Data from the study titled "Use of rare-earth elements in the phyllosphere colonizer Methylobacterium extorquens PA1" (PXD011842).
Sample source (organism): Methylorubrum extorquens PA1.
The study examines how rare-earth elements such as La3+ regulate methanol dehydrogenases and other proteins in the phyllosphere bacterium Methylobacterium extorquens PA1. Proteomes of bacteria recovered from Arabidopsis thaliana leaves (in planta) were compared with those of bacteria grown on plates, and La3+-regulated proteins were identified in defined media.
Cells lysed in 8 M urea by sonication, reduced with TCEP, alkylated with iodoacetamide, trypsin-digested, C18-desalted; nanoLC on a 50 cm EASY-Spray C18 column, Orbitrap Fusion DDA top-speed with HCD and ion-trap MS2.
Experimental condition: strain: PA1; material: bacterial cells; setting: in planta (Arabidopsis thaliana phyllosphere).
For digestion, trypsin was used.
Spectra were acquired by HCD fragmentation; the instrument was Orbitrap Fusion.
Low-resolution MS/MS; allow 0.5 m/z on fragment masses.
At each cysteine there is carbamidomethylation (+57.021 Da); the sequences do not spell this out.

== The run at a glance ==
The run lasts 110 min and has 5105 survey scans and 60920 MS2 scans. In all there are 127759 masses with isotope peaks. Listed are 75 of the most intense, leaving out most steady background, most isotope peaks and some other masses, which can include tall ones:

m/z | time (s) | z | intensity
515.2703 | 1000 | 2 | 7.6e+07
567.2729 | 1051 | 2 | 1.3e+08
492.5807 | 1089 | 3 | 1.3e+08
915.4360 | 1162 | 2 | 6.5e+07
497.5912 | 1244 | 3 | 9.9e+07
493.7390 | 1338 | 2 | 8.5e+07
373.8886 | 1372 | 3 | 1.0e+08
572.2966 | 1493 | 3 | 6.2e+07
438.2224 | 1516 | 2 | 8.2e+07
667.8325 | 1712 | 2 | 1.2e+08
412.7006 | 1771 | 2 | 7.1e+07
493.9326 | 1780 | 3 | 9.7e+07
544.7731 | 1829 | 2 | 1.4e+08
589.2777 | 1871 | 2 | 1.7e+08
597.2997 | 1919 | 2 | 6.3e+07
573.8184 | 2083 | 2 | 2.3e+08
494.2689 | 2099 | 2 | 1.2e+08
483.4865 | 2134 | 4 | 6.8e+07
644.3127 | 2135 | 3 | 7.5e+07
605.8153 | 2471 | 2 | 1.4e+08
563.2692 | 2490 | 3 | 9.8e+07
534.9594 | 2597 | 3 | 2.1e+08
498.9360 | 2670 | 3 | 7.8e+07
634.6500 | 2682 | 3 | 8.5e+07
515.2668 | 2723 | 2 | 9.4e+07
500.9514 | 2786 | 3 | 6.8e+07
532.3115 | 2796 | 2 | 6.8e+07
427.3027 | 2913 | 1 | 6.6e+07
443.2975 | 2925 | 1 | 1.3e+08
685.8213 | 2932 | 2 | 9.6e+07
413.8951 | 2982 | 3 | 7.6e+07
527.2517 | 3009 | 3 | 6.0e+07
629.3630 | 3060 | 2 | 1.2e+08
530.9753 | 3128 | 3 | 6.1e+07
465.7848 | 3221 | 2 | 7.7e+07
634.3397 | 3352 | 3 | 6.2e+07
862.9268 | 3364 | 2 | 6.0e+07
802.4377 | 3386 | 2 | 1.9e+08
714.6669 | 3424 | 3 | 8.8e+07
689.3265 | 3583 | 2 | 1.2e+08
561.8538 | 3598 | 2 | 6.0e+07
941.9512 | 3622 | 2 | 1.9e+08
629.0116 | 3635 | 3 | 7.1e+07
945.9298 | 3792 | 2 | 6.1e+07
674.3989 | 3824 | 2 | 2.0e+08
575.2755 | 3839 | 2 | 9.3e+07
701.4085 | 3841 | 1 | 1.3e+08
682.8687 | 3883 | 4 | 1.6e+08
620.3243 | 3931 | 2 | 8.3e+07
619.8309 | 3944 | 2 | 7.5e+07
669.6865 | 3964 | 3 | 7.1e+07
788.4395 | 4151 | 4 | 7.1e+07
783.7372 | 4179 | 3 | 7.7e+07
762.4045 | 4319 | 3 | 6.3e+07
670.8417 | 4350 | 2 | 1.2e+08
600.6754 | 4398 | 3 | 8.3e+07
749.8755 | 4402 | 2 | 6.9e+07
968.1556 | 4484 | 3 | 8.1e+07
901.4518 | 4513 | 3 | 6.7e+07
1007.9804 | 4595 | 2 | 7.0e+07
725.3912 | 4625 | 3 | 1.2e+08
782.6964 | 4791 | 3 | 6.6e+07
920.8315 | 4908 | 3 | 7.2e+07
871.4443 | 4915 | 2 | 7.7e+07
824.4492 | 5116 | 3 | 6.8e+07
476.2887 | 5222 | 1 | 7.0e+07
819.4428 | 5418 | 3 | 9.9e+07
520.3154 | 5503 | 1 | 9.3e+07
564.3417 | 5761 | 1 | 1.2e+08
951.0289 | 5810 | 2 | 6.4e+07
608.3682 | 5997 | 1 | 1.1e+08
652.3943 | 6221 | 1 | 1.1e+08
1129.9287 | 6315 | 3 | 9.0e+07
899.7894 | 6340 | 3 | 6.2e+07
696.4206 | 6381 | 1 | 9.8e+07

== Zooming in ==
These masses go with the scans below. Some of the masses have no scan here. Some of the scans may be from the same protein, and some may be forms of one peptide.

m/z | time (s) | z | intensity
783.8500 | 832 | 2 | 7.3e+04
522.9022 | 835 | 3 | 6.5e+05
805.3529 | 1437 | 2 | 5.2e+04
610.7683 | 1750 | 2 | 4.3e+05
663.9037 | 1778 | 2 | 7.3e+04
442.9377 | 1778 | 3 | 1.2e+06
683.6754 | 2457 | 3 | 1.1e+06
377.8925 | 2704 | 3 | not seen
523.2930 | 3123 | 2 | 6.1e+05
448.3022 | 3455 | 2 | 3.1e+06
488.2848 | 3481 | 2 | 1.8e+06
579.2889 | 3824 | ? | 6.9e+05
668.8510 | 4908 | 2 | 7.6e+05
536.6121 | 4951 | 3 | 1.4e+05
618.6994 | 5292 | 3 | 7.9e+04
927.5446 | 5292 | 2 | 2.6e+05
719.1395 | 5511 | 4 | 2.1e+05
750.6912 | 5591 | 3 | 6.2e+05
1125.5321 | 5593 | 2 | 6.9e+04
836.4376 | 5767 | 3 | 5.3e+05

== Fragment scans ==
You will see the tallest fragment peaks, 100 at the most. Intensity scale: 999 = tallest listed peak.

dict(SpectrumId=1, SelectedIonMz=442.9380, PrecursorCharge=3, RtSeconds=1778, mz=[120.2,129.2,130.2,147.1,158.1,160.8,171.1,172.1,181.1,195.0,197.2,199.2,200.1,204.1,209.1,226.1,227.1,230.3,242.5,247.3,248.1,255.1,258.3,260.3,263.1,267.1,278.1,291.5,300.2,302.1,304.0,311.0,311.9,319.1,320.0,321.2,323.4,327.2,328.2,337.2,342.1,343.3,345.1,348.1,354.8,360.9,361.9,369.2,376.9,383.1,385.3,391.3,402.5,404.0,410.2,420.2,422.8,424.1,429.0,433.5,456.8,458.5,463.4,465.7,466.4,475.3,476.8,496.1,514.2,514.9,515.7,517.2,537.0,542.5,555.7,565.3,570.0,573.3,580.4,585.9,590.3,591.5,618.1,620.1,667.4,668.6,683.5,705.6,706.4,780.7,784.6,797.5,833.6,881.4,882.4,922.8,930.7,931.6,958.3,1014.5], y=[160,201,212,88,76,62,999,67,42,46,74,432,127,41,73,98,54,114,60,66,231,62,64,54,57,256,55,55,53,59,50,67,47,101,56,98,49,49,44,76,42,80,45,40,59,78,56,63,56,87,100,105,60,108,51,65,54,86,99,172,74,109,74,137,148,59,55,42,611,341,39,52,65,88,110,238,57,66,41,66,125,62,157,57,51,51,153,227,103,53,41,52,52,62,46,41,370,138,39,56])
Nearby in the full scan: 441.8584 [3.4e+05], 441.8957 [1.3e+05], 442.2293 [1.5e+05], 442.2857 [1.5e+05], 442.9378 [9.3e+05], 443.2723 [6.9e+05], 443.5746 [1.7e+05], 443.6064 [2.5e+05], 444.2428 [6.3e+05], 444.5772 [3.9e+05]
Shortlist: {"VVTPPKSGSLITK": "confident"}
Protein: 4-aminobutyrate aminotransferase (BK022_07610, A0A1S1P7B8, Methylorubrum extorquens)
Identified fragments:
  147.1 y1
  248.1 y2
  705.6 y7
  833.6 y8
  930.7 y9
  465.7 y9^2+
  514.2 y10^2+
  565.3 y11^2+
  199.2 b2
  300.2 b3
  129.2 y1-H2O
  130.2 y1-NH3
  171.1 a2
  343.3 y3-H2O or y10^3+
  706.4 y7 isotope
  931.6 y9 isotope

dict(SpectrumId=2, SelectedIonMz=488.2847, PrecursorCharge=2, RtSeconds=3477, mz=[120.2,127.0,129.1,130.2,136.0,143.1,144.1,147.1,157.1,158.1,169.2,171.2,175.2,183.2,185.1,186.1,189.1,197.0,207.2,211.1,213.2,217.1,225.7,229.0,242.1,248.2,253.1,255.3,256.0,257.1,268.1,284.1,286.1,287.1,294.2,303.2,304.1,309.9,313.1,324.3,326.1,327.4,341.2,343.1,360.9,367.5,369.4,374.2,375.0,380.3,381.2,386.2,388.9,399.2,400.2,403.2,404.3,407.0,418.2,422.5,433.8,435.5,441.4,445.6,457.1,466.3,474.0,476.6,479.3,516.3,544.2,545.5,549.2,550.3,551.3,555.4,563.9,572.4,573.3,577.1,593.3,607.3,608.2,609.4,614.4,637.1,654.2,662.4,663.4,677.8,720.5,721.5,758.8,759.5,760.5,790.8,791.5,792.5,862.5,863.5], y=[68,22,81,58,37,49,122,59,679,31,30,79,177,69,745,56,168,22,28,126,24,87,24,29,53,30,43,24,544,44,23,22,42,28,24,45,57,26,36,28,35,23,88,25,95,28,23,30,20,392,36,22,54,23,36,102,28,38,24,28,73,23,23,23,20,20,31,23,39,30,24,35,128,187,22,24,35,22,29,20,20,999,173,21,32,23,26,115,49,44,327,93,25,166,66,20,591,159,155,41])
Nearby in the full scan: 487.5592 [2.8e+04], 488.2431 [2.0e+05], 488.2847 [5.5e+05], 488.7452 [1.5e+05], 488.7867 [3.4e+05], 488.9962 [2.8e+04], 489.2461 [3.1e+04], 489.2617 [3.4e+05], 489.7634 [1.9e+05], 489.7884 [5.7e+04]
Shortlist: {"LAALGFVER": "confident"}
Protein: Transcriptional regulator, MarR family (TK0001_5374, A0A2N9AXC1, Methylorubrum extorquens)
Identified fragments:
  175.2 y1
  304.1 y2
  403.2 y3
  550.3 y4
  607.3 y5
  720.5 y6
  360.9 y6^2+
  791.5 y7
  862.5 y8
  185.1 b2
  256.0 b3
  573.3 b6
  555.4 b6-H2O
  157.1 a2 or y1-H2O
  120.2 imm. F
  404.3 y3 isotope
  551.3 y4 isotope
  608.2 y5 isotope
  721.5 y6 isotope
  792.5 y7 isotope
  863.5 y8 isotope

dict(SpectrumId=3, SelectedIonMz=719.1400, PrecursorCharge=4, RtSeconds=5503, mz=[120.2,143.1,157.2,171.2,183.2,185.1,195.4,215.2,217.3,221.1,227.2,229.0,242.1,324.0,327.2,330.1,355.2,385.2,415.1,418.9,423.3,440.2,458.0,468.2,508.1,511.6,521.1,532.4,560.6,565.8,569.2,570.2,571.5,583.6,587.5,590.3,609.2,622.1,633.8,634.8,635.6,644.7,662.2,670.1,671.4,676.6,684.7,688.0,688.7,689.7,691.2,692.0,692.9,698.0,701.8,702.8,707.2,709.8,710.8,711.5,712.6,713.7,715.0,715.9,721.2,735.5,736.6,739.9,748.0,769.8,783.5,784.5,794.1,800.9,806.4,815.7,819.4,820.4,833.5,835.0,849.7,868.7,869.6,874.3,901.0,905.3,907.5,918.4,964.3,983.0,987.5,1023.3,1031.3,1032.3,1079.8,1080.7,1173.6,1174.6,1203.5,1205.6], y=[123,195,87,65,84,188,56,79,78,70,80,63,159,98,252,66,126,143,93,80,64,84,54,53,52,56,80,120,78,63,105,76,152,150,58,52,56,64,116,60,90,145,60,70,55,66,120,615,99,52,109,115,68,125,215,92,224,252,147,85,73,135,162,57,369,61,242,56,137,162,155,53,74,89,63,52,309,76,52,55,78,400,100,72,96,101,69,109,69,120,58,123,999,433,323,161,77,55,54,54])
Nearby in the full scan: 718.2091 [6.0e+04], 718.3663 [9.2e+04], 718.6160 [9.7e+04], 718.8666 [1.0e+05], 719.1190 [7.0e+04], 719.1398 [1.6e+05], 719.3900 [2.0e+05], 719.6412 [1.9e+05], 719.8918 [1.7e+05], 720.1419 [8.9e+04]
Shortlist: {"LAGILTFPPEVVAALDEHCAVERLPR": "confident"}
Protein: CopG family transcriptional regulator (KEC54_21730, A0AAX3WC93, Methylorubrum extorquens)
Identified fragments:
  385.2 y3
  633.8 y10^2+
  748.0 y12^2+
  783.5 y13^2+
  819.4 y14^2+
  868.7 y15^2+
  918.4 y16^2+
  983.0 y17^2+
  1031.3 y18^2+
  688.0 y18^3+
  1079.8 y19^2+
  1203.5 y21^2+
  185.1 b2
  242.1 b3
  355.2 b4
  468.2 b5
  440.2 a5
  157.2 a2 or y1-H2O
  569.2 b6 or y9^2+
  120.2 imm. F

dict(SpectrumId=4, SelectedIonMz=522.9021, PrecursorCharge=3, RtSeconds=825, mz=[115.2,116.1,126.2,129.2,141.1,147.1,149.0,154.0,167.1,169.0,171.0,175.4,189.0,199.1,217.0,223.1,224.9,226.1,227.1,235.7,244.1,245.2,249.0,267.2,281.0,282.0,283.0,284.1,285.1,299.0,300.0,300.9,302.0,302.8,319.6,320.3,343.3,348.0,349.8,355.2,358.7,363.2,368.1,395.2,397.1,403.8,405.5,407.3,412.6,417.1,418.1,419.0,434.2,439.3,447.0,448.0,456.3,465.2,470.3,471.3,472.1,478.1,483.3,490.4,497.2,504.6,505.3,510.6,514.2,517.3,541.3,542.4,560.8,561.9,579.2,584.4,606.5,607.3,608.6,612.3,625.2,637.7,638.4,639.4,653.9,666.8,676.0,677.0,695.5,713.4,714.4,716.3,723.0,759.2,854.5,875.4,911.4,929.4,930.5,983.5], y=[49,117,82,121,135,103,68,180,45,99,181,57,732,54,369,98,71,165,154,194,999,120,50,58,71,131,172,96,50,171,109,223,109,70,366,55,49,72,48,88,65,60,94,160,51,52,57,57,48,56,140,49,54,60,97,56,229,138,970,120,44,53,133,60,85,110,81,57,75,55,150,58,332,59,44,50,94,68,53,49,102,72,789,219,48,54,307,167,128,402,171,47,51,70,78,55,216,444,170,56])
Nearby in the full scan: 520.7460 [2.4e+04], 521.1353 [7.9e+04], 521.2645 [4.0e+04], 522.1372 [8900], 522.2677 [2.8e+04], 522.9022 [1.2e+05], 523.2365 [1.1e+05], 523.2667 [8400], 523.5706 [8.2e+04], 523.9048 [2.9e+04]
Shortlist: {"SETEHETDPAPEPK": "confident"}
Protein: CopG family transcriptional regulator (KEC54_21730, A0AAX3WC93, Methylorubrum extorquens)
Identified fragments:
  147.1 y1
  244.1 y2
  470.3 y4
  235.7 y4^2+
  541.3 y5
  638.4 y6
  319.6 y6^2+
  854.5 y8
  983.5 y9
  560.8 y10^2+
  625.2 y11^2+
  676.0 y12^2+
  217.0 b2
  447.0 b4
  584.4 b5
  713.4 b6
  929.4 b8
  465.2 b8^2+
  226.1 y2-H2O
  355.2 y3-H2O
  199.1 b2-H2O
  456.3 b8-H2O^2+
  189.0 a2
  471.3 y4 isotope
  542.4 y5 isotope
  639.4 y6 isotope
  714.4 b6 isotope
  930.5 b8 isotope

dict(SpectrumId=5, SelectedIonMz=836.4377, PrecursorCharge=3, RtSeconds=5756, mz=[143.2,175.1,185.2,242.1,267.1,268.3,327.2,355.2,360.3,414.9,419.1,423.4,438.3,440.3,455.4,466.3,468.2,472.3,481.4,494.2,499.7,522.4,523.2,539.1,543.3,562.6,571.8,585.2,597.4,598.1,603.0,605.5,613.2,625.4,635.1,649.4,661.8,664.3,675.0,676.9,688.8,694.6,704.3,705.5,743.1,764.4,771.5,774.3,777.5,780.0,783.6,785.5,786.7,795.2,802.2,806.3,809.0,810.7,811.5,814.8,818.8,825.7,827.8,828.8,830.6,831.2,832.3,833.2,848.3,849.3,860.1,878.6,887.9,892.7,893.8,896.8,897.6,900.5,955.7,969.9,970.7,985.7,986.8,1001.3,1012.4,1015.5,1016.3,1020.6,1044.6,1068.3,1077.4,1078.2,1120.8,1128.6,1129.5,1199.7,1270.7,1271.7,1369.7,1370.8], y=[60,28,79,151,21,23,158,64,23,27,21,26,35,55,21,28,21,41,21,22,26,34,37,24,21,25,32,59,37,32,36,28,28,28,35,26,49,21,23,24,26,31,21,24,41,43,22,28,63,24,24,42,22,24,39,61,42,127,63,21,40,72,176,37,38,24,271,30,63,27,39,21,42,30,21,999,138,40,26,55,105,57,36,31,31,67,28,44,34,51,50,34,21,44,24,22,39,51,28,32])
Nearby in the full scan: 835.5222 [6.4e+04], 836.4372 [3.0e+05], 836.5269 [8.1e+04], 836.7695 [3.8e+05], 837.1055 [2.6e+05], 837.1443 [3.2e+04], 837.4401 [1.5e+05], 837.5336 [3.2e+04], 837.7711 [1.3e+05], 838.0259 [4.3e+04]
Relative to scan 3, this peptide measures about 366.24 Da lighter. The peaks in common include scan 3's b2, b3, b4 and b5. Moved by the same mass, divided by the ion's charge: that scan's y19^2+ to 896.8 (y16^2+ here).
Shortlist: {"LAGILTFPPEVVAALDEHCAVER": "confident"}
Protein: CopG family transcriptional regulator (KEC54_21730, A0AAX3WC93, Methylorubrum extorquens)
Identified fragments:
  175.1 y1
  771.5 y6
  900.5 y7
  1015.5 y8
  1128.6 y9
  1199.7 y10
  1270.7 y11
  1369.7 y12
  896.8 y16^2+
  185.2 b2
  242.1 b3
  355.2 b4
  468.2 b5
  327.2 a4
  1016.3 y8 isotope
  1129.5 y9 isotope

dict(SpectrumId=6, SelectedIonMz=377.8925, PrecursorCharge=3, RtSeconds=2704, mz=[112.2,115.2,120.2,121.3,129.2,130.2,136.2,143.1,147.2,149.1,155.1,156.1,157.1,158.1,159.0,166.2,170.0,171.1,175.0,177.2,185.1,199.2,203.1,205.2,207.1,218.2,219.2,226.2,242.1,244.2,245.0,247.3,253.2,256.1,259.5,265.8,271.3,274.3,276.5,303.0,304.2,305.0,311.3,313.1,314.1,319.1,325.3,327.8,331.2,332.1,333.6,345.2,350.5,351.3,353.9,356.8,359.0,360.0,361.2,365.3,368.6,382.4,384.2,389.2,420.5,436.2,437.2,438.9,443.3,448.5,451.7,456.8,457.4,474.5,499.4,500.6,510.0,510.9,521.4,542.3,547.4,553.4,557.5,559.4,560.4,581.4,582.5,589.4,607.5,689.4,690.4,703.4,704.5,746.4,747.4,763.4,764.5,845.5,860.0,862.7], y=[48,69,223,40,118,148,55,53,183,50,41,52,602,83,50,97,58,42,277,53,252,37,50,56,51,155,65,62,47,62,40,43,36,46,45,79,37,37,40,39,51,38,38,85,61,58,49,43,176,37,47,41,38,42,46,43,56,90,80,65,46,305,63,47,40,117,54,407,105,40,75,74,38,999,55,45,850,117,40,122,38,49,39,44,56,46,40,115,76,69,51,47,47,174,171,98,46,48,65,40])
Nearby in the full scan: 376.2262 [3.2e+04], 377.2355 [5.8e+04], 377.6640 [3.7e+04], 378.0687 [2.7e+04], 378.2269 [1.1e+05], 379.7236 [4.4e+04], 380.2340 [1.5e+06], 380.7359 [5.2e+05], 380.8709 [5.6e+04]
Compared with scan 2, this peptide measures about 156.10 Da heavier. The peaks in common include that scan's b2, b3 and y1. Moved by the same mass, divided by the ion's charge: scan 2's y3 to 559.4 (y4 here), y5 to 763.4 (y6 here), y6^2+ to 438.9 (y7^2+ here).
Shortlist: {"LAALGFVERR": "confident"}
Protein: Transcriptional regulator, MarR family (TK0001_5374, A0A2N9AXC1, Methylorubrum extorquens)
Identified fragments:
  175.0 y1
  331.2 y2
  166.2 y2^2+
  559.4 y4
  763.4 y6
  382.4 y6^2+
  438.9 y7^2+
  474.5 y8^2+
  510.0 y9^2+
  185.1 b2
  256.1 b3
  313.1 y2-H2O
  443.3 y3-NH3
  542.3 y4-NH3
  746.4 y6-NH3
  157.1 a2 or y1-H2O
  120.2 imm. F
  764.5 y6 isotope

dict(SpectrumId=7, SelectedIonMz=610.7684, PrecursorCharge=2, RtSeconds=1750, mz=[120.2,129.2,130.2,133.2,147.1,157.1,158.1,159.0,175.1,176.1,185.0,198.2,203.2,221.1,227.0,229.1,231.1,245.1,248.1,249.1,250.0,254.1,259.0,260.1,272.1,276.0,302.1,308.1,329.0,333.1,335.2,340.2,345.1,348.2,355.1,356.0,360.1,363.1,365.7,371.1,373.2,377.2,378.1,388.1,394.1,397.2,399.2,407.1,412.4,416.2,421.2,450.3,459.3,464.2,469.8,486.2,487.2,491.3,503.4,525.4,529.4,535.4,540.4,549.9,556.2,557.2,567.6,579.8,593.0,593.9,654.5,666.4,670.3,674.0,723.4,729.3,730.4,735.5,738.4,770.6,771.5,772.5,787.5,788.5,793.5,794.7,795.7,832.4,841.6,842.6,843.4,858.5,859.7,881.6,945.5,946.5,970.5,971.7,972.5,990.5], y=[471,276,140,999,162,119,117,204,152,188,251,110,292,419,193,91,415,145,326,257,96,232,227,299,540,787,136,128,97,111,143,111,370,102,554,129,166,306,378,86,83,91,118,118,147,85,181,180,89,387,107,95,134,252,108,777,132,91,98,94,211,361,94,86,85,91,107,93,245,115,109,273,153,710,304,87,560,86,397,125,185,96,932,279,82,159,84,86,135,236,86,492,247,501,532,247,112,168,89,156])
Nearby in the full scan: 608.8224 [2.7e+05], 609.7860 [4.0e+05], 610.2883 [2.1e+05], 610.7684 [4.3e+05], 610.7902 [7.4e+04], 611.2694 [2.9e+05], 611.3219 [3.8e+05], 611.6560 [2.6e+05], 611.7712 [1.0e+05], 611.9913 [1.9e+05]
Shortlist: {"DCSAGPM(ox)PEIK": "confident"}
Protein: 4-aminobutyrate aminotransferase (BK022_07610, A0A1S1P7B8, Methylorubrum extorquens)
Identified fragments:
  147.1 y1
  260.1 y2
  486.2 y4
  730.4 y6
  365.7 y6^2+
  787.5 y7
  858.5 y8
  945.5 y9
  276.0 b2
  363.1 b3
  491.3 b5
  832.4 b8
  345.1 b3-H2O
  416.2 b4-H2O
  248.1 a2
  335.2 a3
  487.2 y4 isotope
  788.5 y7 isotope
  946.5 y9 isotope

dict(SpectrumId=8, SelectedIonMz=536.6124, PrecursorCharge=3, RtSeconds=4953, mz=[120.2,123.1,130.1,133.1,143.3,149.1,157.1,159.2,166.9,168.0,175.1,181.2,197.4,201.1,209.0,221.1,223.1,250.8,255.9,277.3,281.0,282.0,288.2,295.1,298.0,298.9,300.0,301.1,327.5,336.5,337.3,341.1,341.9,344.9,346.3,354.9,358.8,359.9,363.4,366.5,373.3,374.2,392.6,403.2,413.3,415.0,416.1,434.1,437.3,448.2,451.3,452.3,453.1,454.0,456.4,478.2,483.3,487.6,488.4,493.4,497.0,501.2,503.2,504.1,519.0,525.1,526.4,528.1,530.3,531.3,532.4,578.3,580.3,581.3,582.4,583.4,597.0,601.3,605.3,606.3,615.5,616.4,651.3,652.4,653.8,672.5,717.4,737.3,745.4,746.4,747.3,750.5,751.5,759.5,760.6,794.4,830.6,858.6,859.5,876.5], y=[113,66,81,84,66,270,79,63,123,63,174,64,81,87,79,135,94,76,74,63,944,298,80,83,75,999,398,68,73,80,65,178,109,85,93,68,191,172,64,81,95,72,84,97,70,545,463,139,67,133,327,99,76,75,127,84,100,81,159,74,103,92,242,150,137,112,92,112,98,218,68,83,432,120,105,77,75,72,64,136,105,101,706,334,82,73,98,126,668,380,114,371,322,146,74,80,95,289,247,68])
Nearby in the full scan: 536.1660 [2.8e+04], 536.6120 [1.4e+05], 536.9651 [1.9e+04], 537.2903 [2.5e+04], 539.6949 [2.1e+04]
Shortlist: {"DRAICEIVAEYLR": "confident"}
Protein: CopG family transcriptional regulator (KEC54_21730, A0AAX3WC93, Methylorubrum extorquens)
Identified fragments:
  175.1 y1
  288.2 y2
  451.3 y3
  580.3 y4
  651.3 y5
  750.5 y6
  497.0 y8^2+
  456.4 b4
  745.4 b6
  373.3 b6^2+
  717.4 b12^2+
  157.1 y1-H2O
  452.3 y3 isotope
  581.3 y4 isotope
  652.4 y5 isotope
  746.4 b6 isotope

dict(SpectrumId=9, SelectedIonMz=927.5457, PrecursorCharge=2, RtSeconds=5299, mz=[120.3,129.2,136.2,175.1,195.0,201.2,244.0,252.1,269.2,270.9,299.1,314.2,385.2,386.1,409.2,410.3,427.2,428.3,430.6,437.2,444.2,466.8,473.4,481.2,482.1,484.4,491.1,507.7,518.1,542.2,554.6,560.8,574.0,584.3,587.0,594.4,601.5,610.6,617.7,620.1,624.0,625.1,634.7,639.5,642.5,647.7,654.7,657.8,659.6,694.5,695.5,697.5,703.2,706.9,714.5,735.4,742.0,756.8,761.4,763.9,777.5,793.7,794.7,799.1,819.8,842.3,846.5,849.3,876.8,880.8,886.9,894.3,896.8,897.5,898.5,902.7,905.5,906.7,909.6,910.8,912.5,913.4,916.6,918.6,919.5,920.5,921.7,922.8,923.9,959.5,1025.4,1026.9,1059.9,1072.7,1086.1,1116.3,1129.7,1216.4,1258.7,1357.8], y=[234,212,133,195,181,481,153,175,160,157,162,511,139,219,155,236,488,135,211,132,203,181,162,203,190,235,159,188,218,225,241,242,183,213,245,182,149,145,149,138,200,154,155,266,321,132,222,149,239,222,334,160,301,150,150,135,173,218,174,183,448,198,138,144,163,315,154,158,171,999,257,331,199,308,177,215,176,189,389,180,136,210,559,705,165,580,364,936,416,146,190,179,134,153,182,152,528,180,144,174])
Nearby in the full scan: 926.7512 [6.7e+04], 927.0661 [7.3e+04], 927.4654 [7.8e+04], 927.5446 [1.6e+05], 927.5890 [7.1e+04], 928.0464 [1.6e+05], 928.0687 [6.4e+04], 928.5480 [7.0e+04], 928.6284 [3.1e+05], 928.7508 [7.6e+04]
Shortlist: {"SILIIGGAGGVGSIATQLAR": "confident"}
Protein: Zinc-type alcohol dehydrogenase-like protein (KEC54_09640, A0AAX3WMY8, Methylorubrum extorquens)
Identified fragments:
  175.1 y1
  659.6 y6
  916.6 y9
  1072.7 y11
  1129.7 y12
  714.5 y16^2+
  201.2 b2
  314.2 b3
  427.2 b4
  409.2 b4-H2O
  920.5 b11-H2O
  697.5 a8
  918.6 precursor-H2O^2+
  428.3 b4 isotope
  921.7 b11-H2O isotope

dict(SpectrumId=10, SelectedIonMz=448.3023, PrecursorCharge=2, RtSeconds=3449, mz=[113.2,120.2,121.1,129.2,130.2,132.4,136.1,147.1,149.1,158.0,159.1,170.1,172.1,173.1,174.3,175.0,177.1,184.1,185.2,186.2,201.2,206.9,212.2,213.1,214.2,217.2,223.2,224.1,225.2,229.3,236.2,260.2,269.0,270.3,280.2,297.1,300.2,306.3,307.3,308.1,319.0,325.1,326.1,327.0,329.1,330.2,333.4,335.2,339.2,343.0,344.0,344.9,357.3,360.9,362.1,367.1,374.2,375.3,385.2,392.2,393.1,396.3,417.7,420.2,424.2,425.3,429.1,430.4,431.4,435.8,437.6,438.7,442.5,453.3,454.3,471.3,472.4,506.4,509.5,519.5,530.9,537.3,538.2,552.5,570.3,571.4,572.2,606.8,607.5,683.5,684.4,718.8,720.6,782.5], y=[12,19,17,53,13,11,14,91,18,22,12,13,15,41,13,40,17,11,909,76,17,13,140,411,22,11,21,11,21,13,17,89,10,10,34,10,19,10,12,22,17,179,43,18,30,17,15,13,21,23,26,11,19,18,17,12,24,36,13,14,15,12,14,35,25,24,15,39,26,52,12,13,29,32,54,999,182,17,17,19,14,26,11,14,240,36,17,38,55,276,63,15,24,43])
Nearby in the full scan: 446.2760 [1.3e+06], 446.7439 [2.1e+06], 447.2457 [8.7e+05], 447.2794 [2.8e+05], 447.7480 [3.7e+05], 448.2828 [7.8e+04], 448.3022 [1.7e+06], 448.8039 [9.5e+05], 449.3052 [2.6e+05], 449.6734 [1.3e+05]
Shortlist: {"LVIVPNLK": "confident"}
Protein: 4-aminobutyrate aminotransferase (BK022_07610, A0A1S1P7B8, Methylorubrum extorquens)
Identified fragments:
  147.1 y1
  260.2 y2
  374.2 y3
  471.3 y4
  570.3 y5
  683.5 y6
  782.5 y7
  213.1 b2
  425.3 b4
  453.3 y4-H2O
  454.3 y4-NH3
  185.2 a2
  472.4 y4 isotope
  571.4 y5 isotope
  684.4 y6 isotope

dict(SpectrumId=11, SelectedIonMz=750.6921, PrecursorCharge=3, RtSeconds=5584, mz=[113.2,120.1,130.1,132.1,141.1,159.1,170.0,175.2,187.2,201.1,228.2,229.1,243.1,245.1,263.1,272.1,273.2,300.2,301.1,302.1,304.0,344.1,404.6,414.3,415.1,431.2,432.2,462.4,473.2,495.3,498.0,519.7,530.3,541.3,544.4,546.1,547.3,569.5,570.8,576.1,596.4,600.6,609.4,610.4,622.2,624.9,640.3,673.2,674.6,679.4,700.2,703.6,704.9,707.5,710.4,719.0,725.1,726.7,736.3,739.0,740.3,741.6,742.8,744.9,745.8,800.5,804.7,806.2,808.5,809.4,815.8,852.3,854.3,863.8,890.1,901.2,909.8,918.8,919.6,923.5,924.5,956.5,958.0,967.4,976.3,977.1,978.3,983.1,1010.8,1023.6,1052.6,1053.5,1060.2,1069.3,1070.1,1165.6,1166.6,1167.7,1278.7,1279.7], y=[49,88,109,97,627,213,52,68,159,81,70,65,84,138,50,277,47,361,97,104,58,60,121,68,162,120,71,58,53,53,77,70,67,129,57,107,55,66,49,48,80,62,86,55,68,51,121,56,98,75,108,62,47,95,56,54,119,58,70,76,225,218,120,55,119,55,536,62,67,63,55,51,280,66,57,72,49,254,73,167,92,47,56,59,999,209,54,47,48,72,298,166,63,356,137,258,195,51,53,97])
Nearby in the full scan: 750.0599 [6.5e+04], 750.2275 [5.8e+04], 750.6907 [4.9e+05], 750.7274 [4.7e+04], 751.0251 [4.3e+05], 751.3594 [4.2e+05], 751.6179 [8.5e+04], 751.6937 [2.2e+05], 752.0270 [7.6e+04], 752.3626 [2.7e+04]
Shortlist: {"IWDEVEAELLEDFDNKER": "confident"}
Protein: Transcriptional regulator, MarR family (TK0001_5374, A0A2N9AXC1, Methylorubrum extorquens)
Identified fragments:
  175.2 y1
  808.5 y6
  923.5 y7
  1052.6 y8
  1165.6 y9
  1278.7 y10
  740.3 y12^2+
  804.7 y13^2+
  854.3 y14^2+
  918.8 y15^2+
  976.3 y16^2+
  1069.3 y17^2+
  300.2 b2
  544.4 b4
  414.3 y3-H2O
  120.1 imm. F
  159.1 imm. W
  924.5 y7 isotope
  1053.5 y8 isotope
  1166.6 y9 isotope

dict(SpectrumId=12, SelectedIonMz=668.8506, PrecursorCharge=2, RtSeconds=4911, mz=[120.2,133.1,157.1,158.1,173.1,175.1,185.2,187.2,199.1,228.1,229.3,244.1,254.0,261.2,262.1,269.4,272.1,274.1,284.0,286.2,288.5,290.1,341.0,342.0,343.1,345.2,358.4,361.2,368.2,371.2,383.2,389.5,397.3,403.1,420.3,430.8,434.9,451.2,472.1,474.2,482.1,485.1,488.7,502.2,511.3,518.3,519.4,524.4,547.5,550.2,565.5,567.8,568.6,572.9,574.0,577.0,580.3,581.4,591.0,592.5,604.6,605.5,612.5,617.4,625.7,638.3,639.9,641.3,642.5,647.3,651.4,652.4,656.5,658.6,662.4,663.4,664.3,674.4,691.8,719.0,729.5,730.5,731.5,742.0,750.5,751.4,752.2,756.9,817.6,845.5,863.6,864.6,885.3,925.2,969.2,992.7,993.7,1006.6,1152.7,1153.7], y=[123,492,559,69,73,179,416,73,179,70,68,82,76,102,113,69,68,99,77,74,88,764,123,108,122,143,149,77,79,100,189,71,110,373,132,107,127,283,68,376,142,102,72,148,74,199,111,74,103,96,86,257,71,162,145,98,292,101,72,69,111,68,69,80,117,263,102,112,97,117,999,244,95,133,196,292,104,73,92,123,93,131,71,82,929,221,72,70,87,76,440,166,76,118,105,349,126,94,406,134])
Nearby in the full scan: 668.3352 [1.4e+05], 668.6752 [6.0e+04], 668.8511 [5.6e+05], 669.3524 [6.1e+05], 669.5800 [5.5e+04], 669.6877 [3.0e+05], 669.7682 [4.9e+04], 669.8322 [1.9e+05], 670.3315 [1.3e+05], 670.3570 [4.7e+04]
Relative to scan 8, this peptide measures about 271.13 Da lighter. Recurring here: that scan's y1, y3, y4, y5 and y6. Shifted by that mass: that scan's b4 to 185.2 (b2 here), b6 to 474.2 (b4 here).
Shortlist: {"AICEIVAEYLR": "confident"}
Protein: CopG family transcriptional regulator (KEC54_21730, A0AAX3WC93, Methylorubrum extorquens)
Identified fragments:
  175.1 y1
  451.2 y3
  580.3 y4
  651.4 y5
  750.5 y6
  863.6 y7
  992.7 y8
  1152.7 y9
  577.0 y9^2+
  185.2 b2
  345.2 b3
  474.2 b4
  845.5 y7-H2O
  157.1 a2 or y1-H2O
  581.4 y4 isotope
  652.4 y5 isotope
  751.4 y6 isotope
  864.6 y7 isotope
  993.7 y8 isotope
  1153.7 y9 isotope

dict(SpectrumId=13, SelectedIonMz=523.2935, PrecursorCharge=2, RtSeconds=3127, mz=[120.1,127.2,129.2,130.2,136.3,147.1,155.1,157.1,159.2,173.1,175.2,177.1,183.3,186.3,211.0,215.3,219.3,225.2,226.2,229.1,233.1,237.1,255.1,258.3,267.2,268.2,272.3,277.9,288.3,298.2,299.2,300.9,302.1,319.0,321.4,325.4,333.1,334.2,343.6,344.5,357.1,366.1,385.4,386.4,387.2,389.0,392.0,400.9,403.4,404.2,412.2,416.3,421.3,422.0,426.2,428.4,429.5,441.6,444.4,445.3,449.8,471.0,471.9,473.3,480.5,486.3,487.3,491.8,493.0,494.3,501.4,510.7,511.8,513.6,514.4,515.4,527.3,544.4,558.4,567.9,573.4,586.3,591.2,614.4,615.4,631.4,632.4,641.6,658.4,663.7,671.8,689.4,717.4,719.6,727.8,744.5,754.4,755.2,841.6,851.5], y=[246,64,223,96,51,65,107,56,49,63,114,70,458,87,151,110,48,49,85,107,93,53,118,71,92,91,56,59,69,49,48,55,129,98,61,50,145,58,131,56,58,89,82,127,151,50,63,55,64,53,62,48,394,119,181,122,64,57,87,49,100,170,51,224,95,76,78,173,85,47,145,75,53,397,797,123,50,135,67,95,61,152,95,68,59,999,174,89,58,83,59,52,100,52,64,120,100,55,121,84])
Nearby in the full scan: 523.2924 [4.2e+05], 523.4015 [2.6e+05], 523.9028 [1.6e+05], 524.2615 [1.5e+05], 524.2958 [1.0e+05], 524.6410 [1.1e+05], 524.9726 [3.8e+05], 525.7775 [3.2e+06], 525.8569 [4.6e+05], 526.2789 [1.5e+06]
Shortlist: {"FGPISAANLR": "confident"}
Protein: Zinc-type alcohol dehydrogenase-like protein (KEC54_09640, A0AAX3WMY8, Methylorubrum extorquens)
Identified fragments:
  175.2 y1
  288.3 y2
  473.3 y4
  544.4 y5
  631.4 y6
  744.5 y7
  841.6 y8
  421.3 y8^2+
  449.8 y9^2+
  302.1 b3
  573.4 b6
  157.1 y1-H2O
  527.3 y5-NH3
  614.4 y6-NH3
  177.1 a2
  387.2 a4
  514.4 precursor-H2O^2+
  632.4 y6 isotope

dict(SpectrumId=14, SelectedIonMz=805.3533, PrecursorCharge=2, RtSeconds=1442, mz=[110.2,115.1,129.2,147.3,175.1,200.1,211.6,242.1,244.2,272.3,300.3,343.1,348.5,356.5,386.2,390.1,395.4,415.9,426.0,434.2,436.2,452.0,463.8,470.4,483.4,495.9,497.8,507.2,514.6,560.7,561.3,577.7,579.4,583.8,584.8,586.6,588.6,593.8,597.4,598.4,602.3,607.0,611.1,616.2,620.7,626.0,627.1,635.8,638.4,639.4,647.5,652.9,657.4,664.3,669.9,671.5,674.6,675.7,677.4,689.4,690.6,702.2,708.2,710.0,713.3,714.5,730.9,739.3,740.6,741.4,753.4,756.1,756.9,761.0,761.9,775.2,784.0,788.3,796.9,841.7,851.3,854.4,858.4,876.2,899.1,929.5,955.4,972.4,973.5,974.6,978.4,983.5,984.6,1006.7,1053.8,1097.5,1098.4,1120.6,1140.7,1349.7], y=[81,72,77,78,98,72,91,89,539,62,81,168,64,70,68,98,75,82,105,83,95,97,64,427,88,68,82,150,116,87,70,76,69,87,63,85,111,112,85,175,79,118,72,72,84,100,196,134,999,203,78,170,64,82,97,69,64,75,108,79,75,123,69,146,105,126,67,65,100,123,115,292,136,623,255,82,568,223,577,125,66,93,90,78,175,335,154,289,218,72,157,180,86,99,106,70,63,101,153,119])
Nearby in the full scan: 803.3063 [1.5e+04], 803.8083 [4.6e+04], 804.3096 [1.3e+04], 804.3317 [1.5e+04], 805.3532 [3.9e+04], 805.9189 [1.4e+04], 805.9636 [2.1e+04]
Relative to scan 4, the neutral mass is about 43.01 Da heavier. The peaks in common include that scan's y1, y2, y4, y6, y8 and y9. Moved by the same mass: scan 4's b5 to 627.1, b6 to 756.1, b8 to 972.4.
Shortlist: {"(carb)-SETEHETDPAPEPK": "likely"}
Protein: CopG family transcriptional regulator (KEC54_21730, A0AAX3WC93, Methylorubrum extorquens), if the peptide is right
Identified fragments:
  147.3 y1
  244.2 y2
  470.4 y4
  638.4 y6
  753.4 y7
  854.4 y8
  983.5 y9
  1120.6 y10
  740.6 y13^2+
  627.1 b5
  756.1 b6
  972.4 b8
  1140.7 b10
  129.2 y1-H2O
  242.1 b2-H2O
  343.1 b3-H2O
  110.2 imm. H
  639.4 y6 isotope
  756.9 b6 isotope
  973.5 b8 isotope
  984.6 y9 isotope

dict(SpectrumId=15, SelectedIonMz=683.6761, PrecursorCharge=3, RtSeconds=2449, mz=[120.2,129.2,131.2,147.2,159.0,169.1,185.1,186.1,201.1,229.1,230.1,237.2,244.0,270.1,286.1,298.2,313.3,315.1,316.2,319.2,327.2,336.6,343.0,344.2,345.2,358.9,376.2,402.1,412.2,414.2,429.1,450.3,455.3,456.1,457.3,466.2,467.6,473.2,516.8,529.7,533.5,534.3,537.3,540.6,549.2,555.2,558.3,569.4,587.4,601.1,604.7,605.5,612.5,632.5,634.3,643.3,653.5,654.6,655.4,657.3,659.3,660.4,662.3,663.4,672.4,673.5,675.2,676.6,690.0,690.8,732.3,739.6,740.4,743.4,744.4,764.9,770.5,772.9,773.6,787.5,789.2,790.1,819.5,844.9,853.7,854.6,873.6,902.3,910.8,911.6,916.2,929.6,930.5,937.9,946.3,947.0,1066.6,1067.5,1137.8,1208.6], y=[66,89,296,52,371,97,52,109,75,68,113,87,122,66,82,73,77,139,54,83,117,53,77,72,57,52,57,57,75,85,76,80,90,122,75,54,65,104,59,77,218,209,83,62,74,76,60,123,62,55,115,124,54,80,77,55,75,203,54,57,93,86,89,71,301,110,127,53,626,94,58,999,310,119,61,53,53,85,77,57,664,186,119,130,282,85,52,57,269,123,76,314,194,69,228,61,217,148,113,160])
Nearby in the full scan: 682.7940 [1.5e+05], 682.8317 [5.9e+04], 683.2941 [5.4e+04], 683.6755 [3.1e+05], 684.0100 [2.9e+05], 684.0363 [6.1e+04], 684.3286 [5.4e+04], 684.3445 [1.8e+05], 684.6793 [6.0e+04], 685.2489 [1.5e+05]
Shortlist: {"SAANEVVAVAAHGEAPAQSGGR": "confident"}
Protein: Transcriptional regulator, MarR family (TK0001_5374, A0A2N9AXC1, Methylorubrum extorquens)
Identified fragments:
  376.2 y4
  672.4 y7
  743.4 y8
  929.6 y10
  1066.6 y11
  1208.6 y13
  604.7 y13^2+
  654.6 y14^2+
  690.0 y15^2+
  739.6 y16^2+
  789.2 y17^2+
  853.7 y18^2+
  910.8 y19^2+
  946.3 y20^2+
  159.0 b2
  230.1 b3
  473.2 b5
  773.6 b17^2+
  558.3 y6-NH3
  911.6 y10-H2O
  327.2 b4-NH3
  653.5 b7-H2O
  131.2 a2
  569.4 y12^2+ or y18^3+
  673.5 y7 isotope
  744.4 y8 isotope
  930.5 y10 isotope
  1067.5 y11 isotope

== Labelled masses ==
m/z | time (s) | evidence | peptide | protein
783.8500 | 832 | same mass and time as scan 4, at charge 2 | SETEHETDPAPEPK | CopG family transcriptional regulator (A0AAX3WC93)
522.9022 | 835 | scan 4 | SETEHETDPAPEPK | CopG family transcriptional regulator (A0AAX3WC93)
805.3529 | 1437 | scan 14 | (carb)-SETEHETDPAPEPK (uncertain) | CopG family transcriptional regulator (A0AAX3WC93), if the peptide is right
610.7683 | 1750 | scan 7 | DCSAGPM(ox)PEIK | 4-aminobutyrate aminotransferase (A0A1S1P7B8)
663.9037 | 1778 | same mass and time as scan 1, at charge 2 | VVTPPKSGSLITK | 4-aminobutyrate aminotransferase (A0A1S1P7B8)
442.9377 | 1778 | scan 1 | VVTPPKSGSLITK | 4-aminobutyrate aminotransferase (A0A1S1P7B8)
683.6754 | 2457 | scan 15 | SAANEVVAVAAHGEAPAQSGGR | Transcriptional regulator, MarR family (A0A2N9AXC1)
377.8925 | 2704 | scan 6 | LAALGFVERR | Transcriptional regulator, MarR family (A0A2N9AXC1)
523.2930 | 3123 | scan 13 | FGPISAANLR | Zinc-type alcohol dehydrogenase-like protein (A0AAX3WMY8)
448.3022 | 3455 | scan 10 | LVIVPNLK | 4-aminobutyrate aminotransferase (A0A1S1P7B8)
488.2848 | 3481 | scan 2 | LAALGFVER | Transcriptional regulator, MarR family (A0A2N9AXC1)
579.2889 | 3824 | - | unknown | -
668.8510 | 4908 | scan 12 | AICEIVAEYLR | CopG family transcriptional regulator (A0AAX3WC93)
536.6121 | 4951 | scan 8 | DRAICEIVAEYLR | CopG family transcriptional regulator (A0AAX3WC93)
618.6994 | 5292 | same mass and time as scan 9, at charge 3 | SILIIGGAGGVGSIATQLAR | Zinc-type alcohol dehydrogenase-like protein (A0AAX3WMY8)
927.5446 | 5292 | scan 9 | SILIIGGAGGVGSIATQLAR | Zinc-type alcohol dehydrogenase-like protein (A0AAX3WMY8)
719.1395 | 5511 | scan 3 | LAGILTFPPEVVAALDEHCAVERLPR | CopG family transcriptional regulator (A0AAX3WC93)
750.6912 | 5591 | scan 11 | IWDEVEAELLEDFDNKER | Transcriptional regulator, MarR family (A0A2N9AXC1)
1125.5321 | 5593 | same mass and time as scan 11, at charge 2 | IWDEVEAELLEDFDNKER | Transcriptional regulator, MarR family (A0A2N9AXC1)
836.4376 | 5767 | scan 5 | LAGILTFPPEVVAALDEHCAVER | CopG family transcriptional regulator (A0AAX3WC93)

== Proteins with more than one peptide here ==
- Scans 1, 7 and 10: 3 peptides of 4-aminobutyrate aminotransferase (BK022_07610, A0A1S1P7B8, Methylorubrum extorquens). These scans cover residues 53-60 and 62-85 of its 157 residues.
- Scans 2, 6, 11 and 15: 4 peptides of Transcriptional regulator, MarR family (TK0001_5374, A0A2N9AXC1, Methylorubrum extorquens). These scans cover residues 8-29, 115-124 and 151-168 of its 219 residues.
- Scans 3, 4, 5, 8 and 12: 5 peptides of CopG family transcriptional regulator (KEC54_21730, A0AAX3WC93, Methylorubrum extorquens). These scans cover residues 5-57 of its 81 residues. Scan 14 may belong here too.
- Scans 9 and 13: 2 peptides of Zinc-type alcohol dehydrogenase-like protein (KEC54_09640, A0AAX3WMY8, Methylorubrum extorquens). These scans cover residues 152-171 and 308-317 of its 338 residues.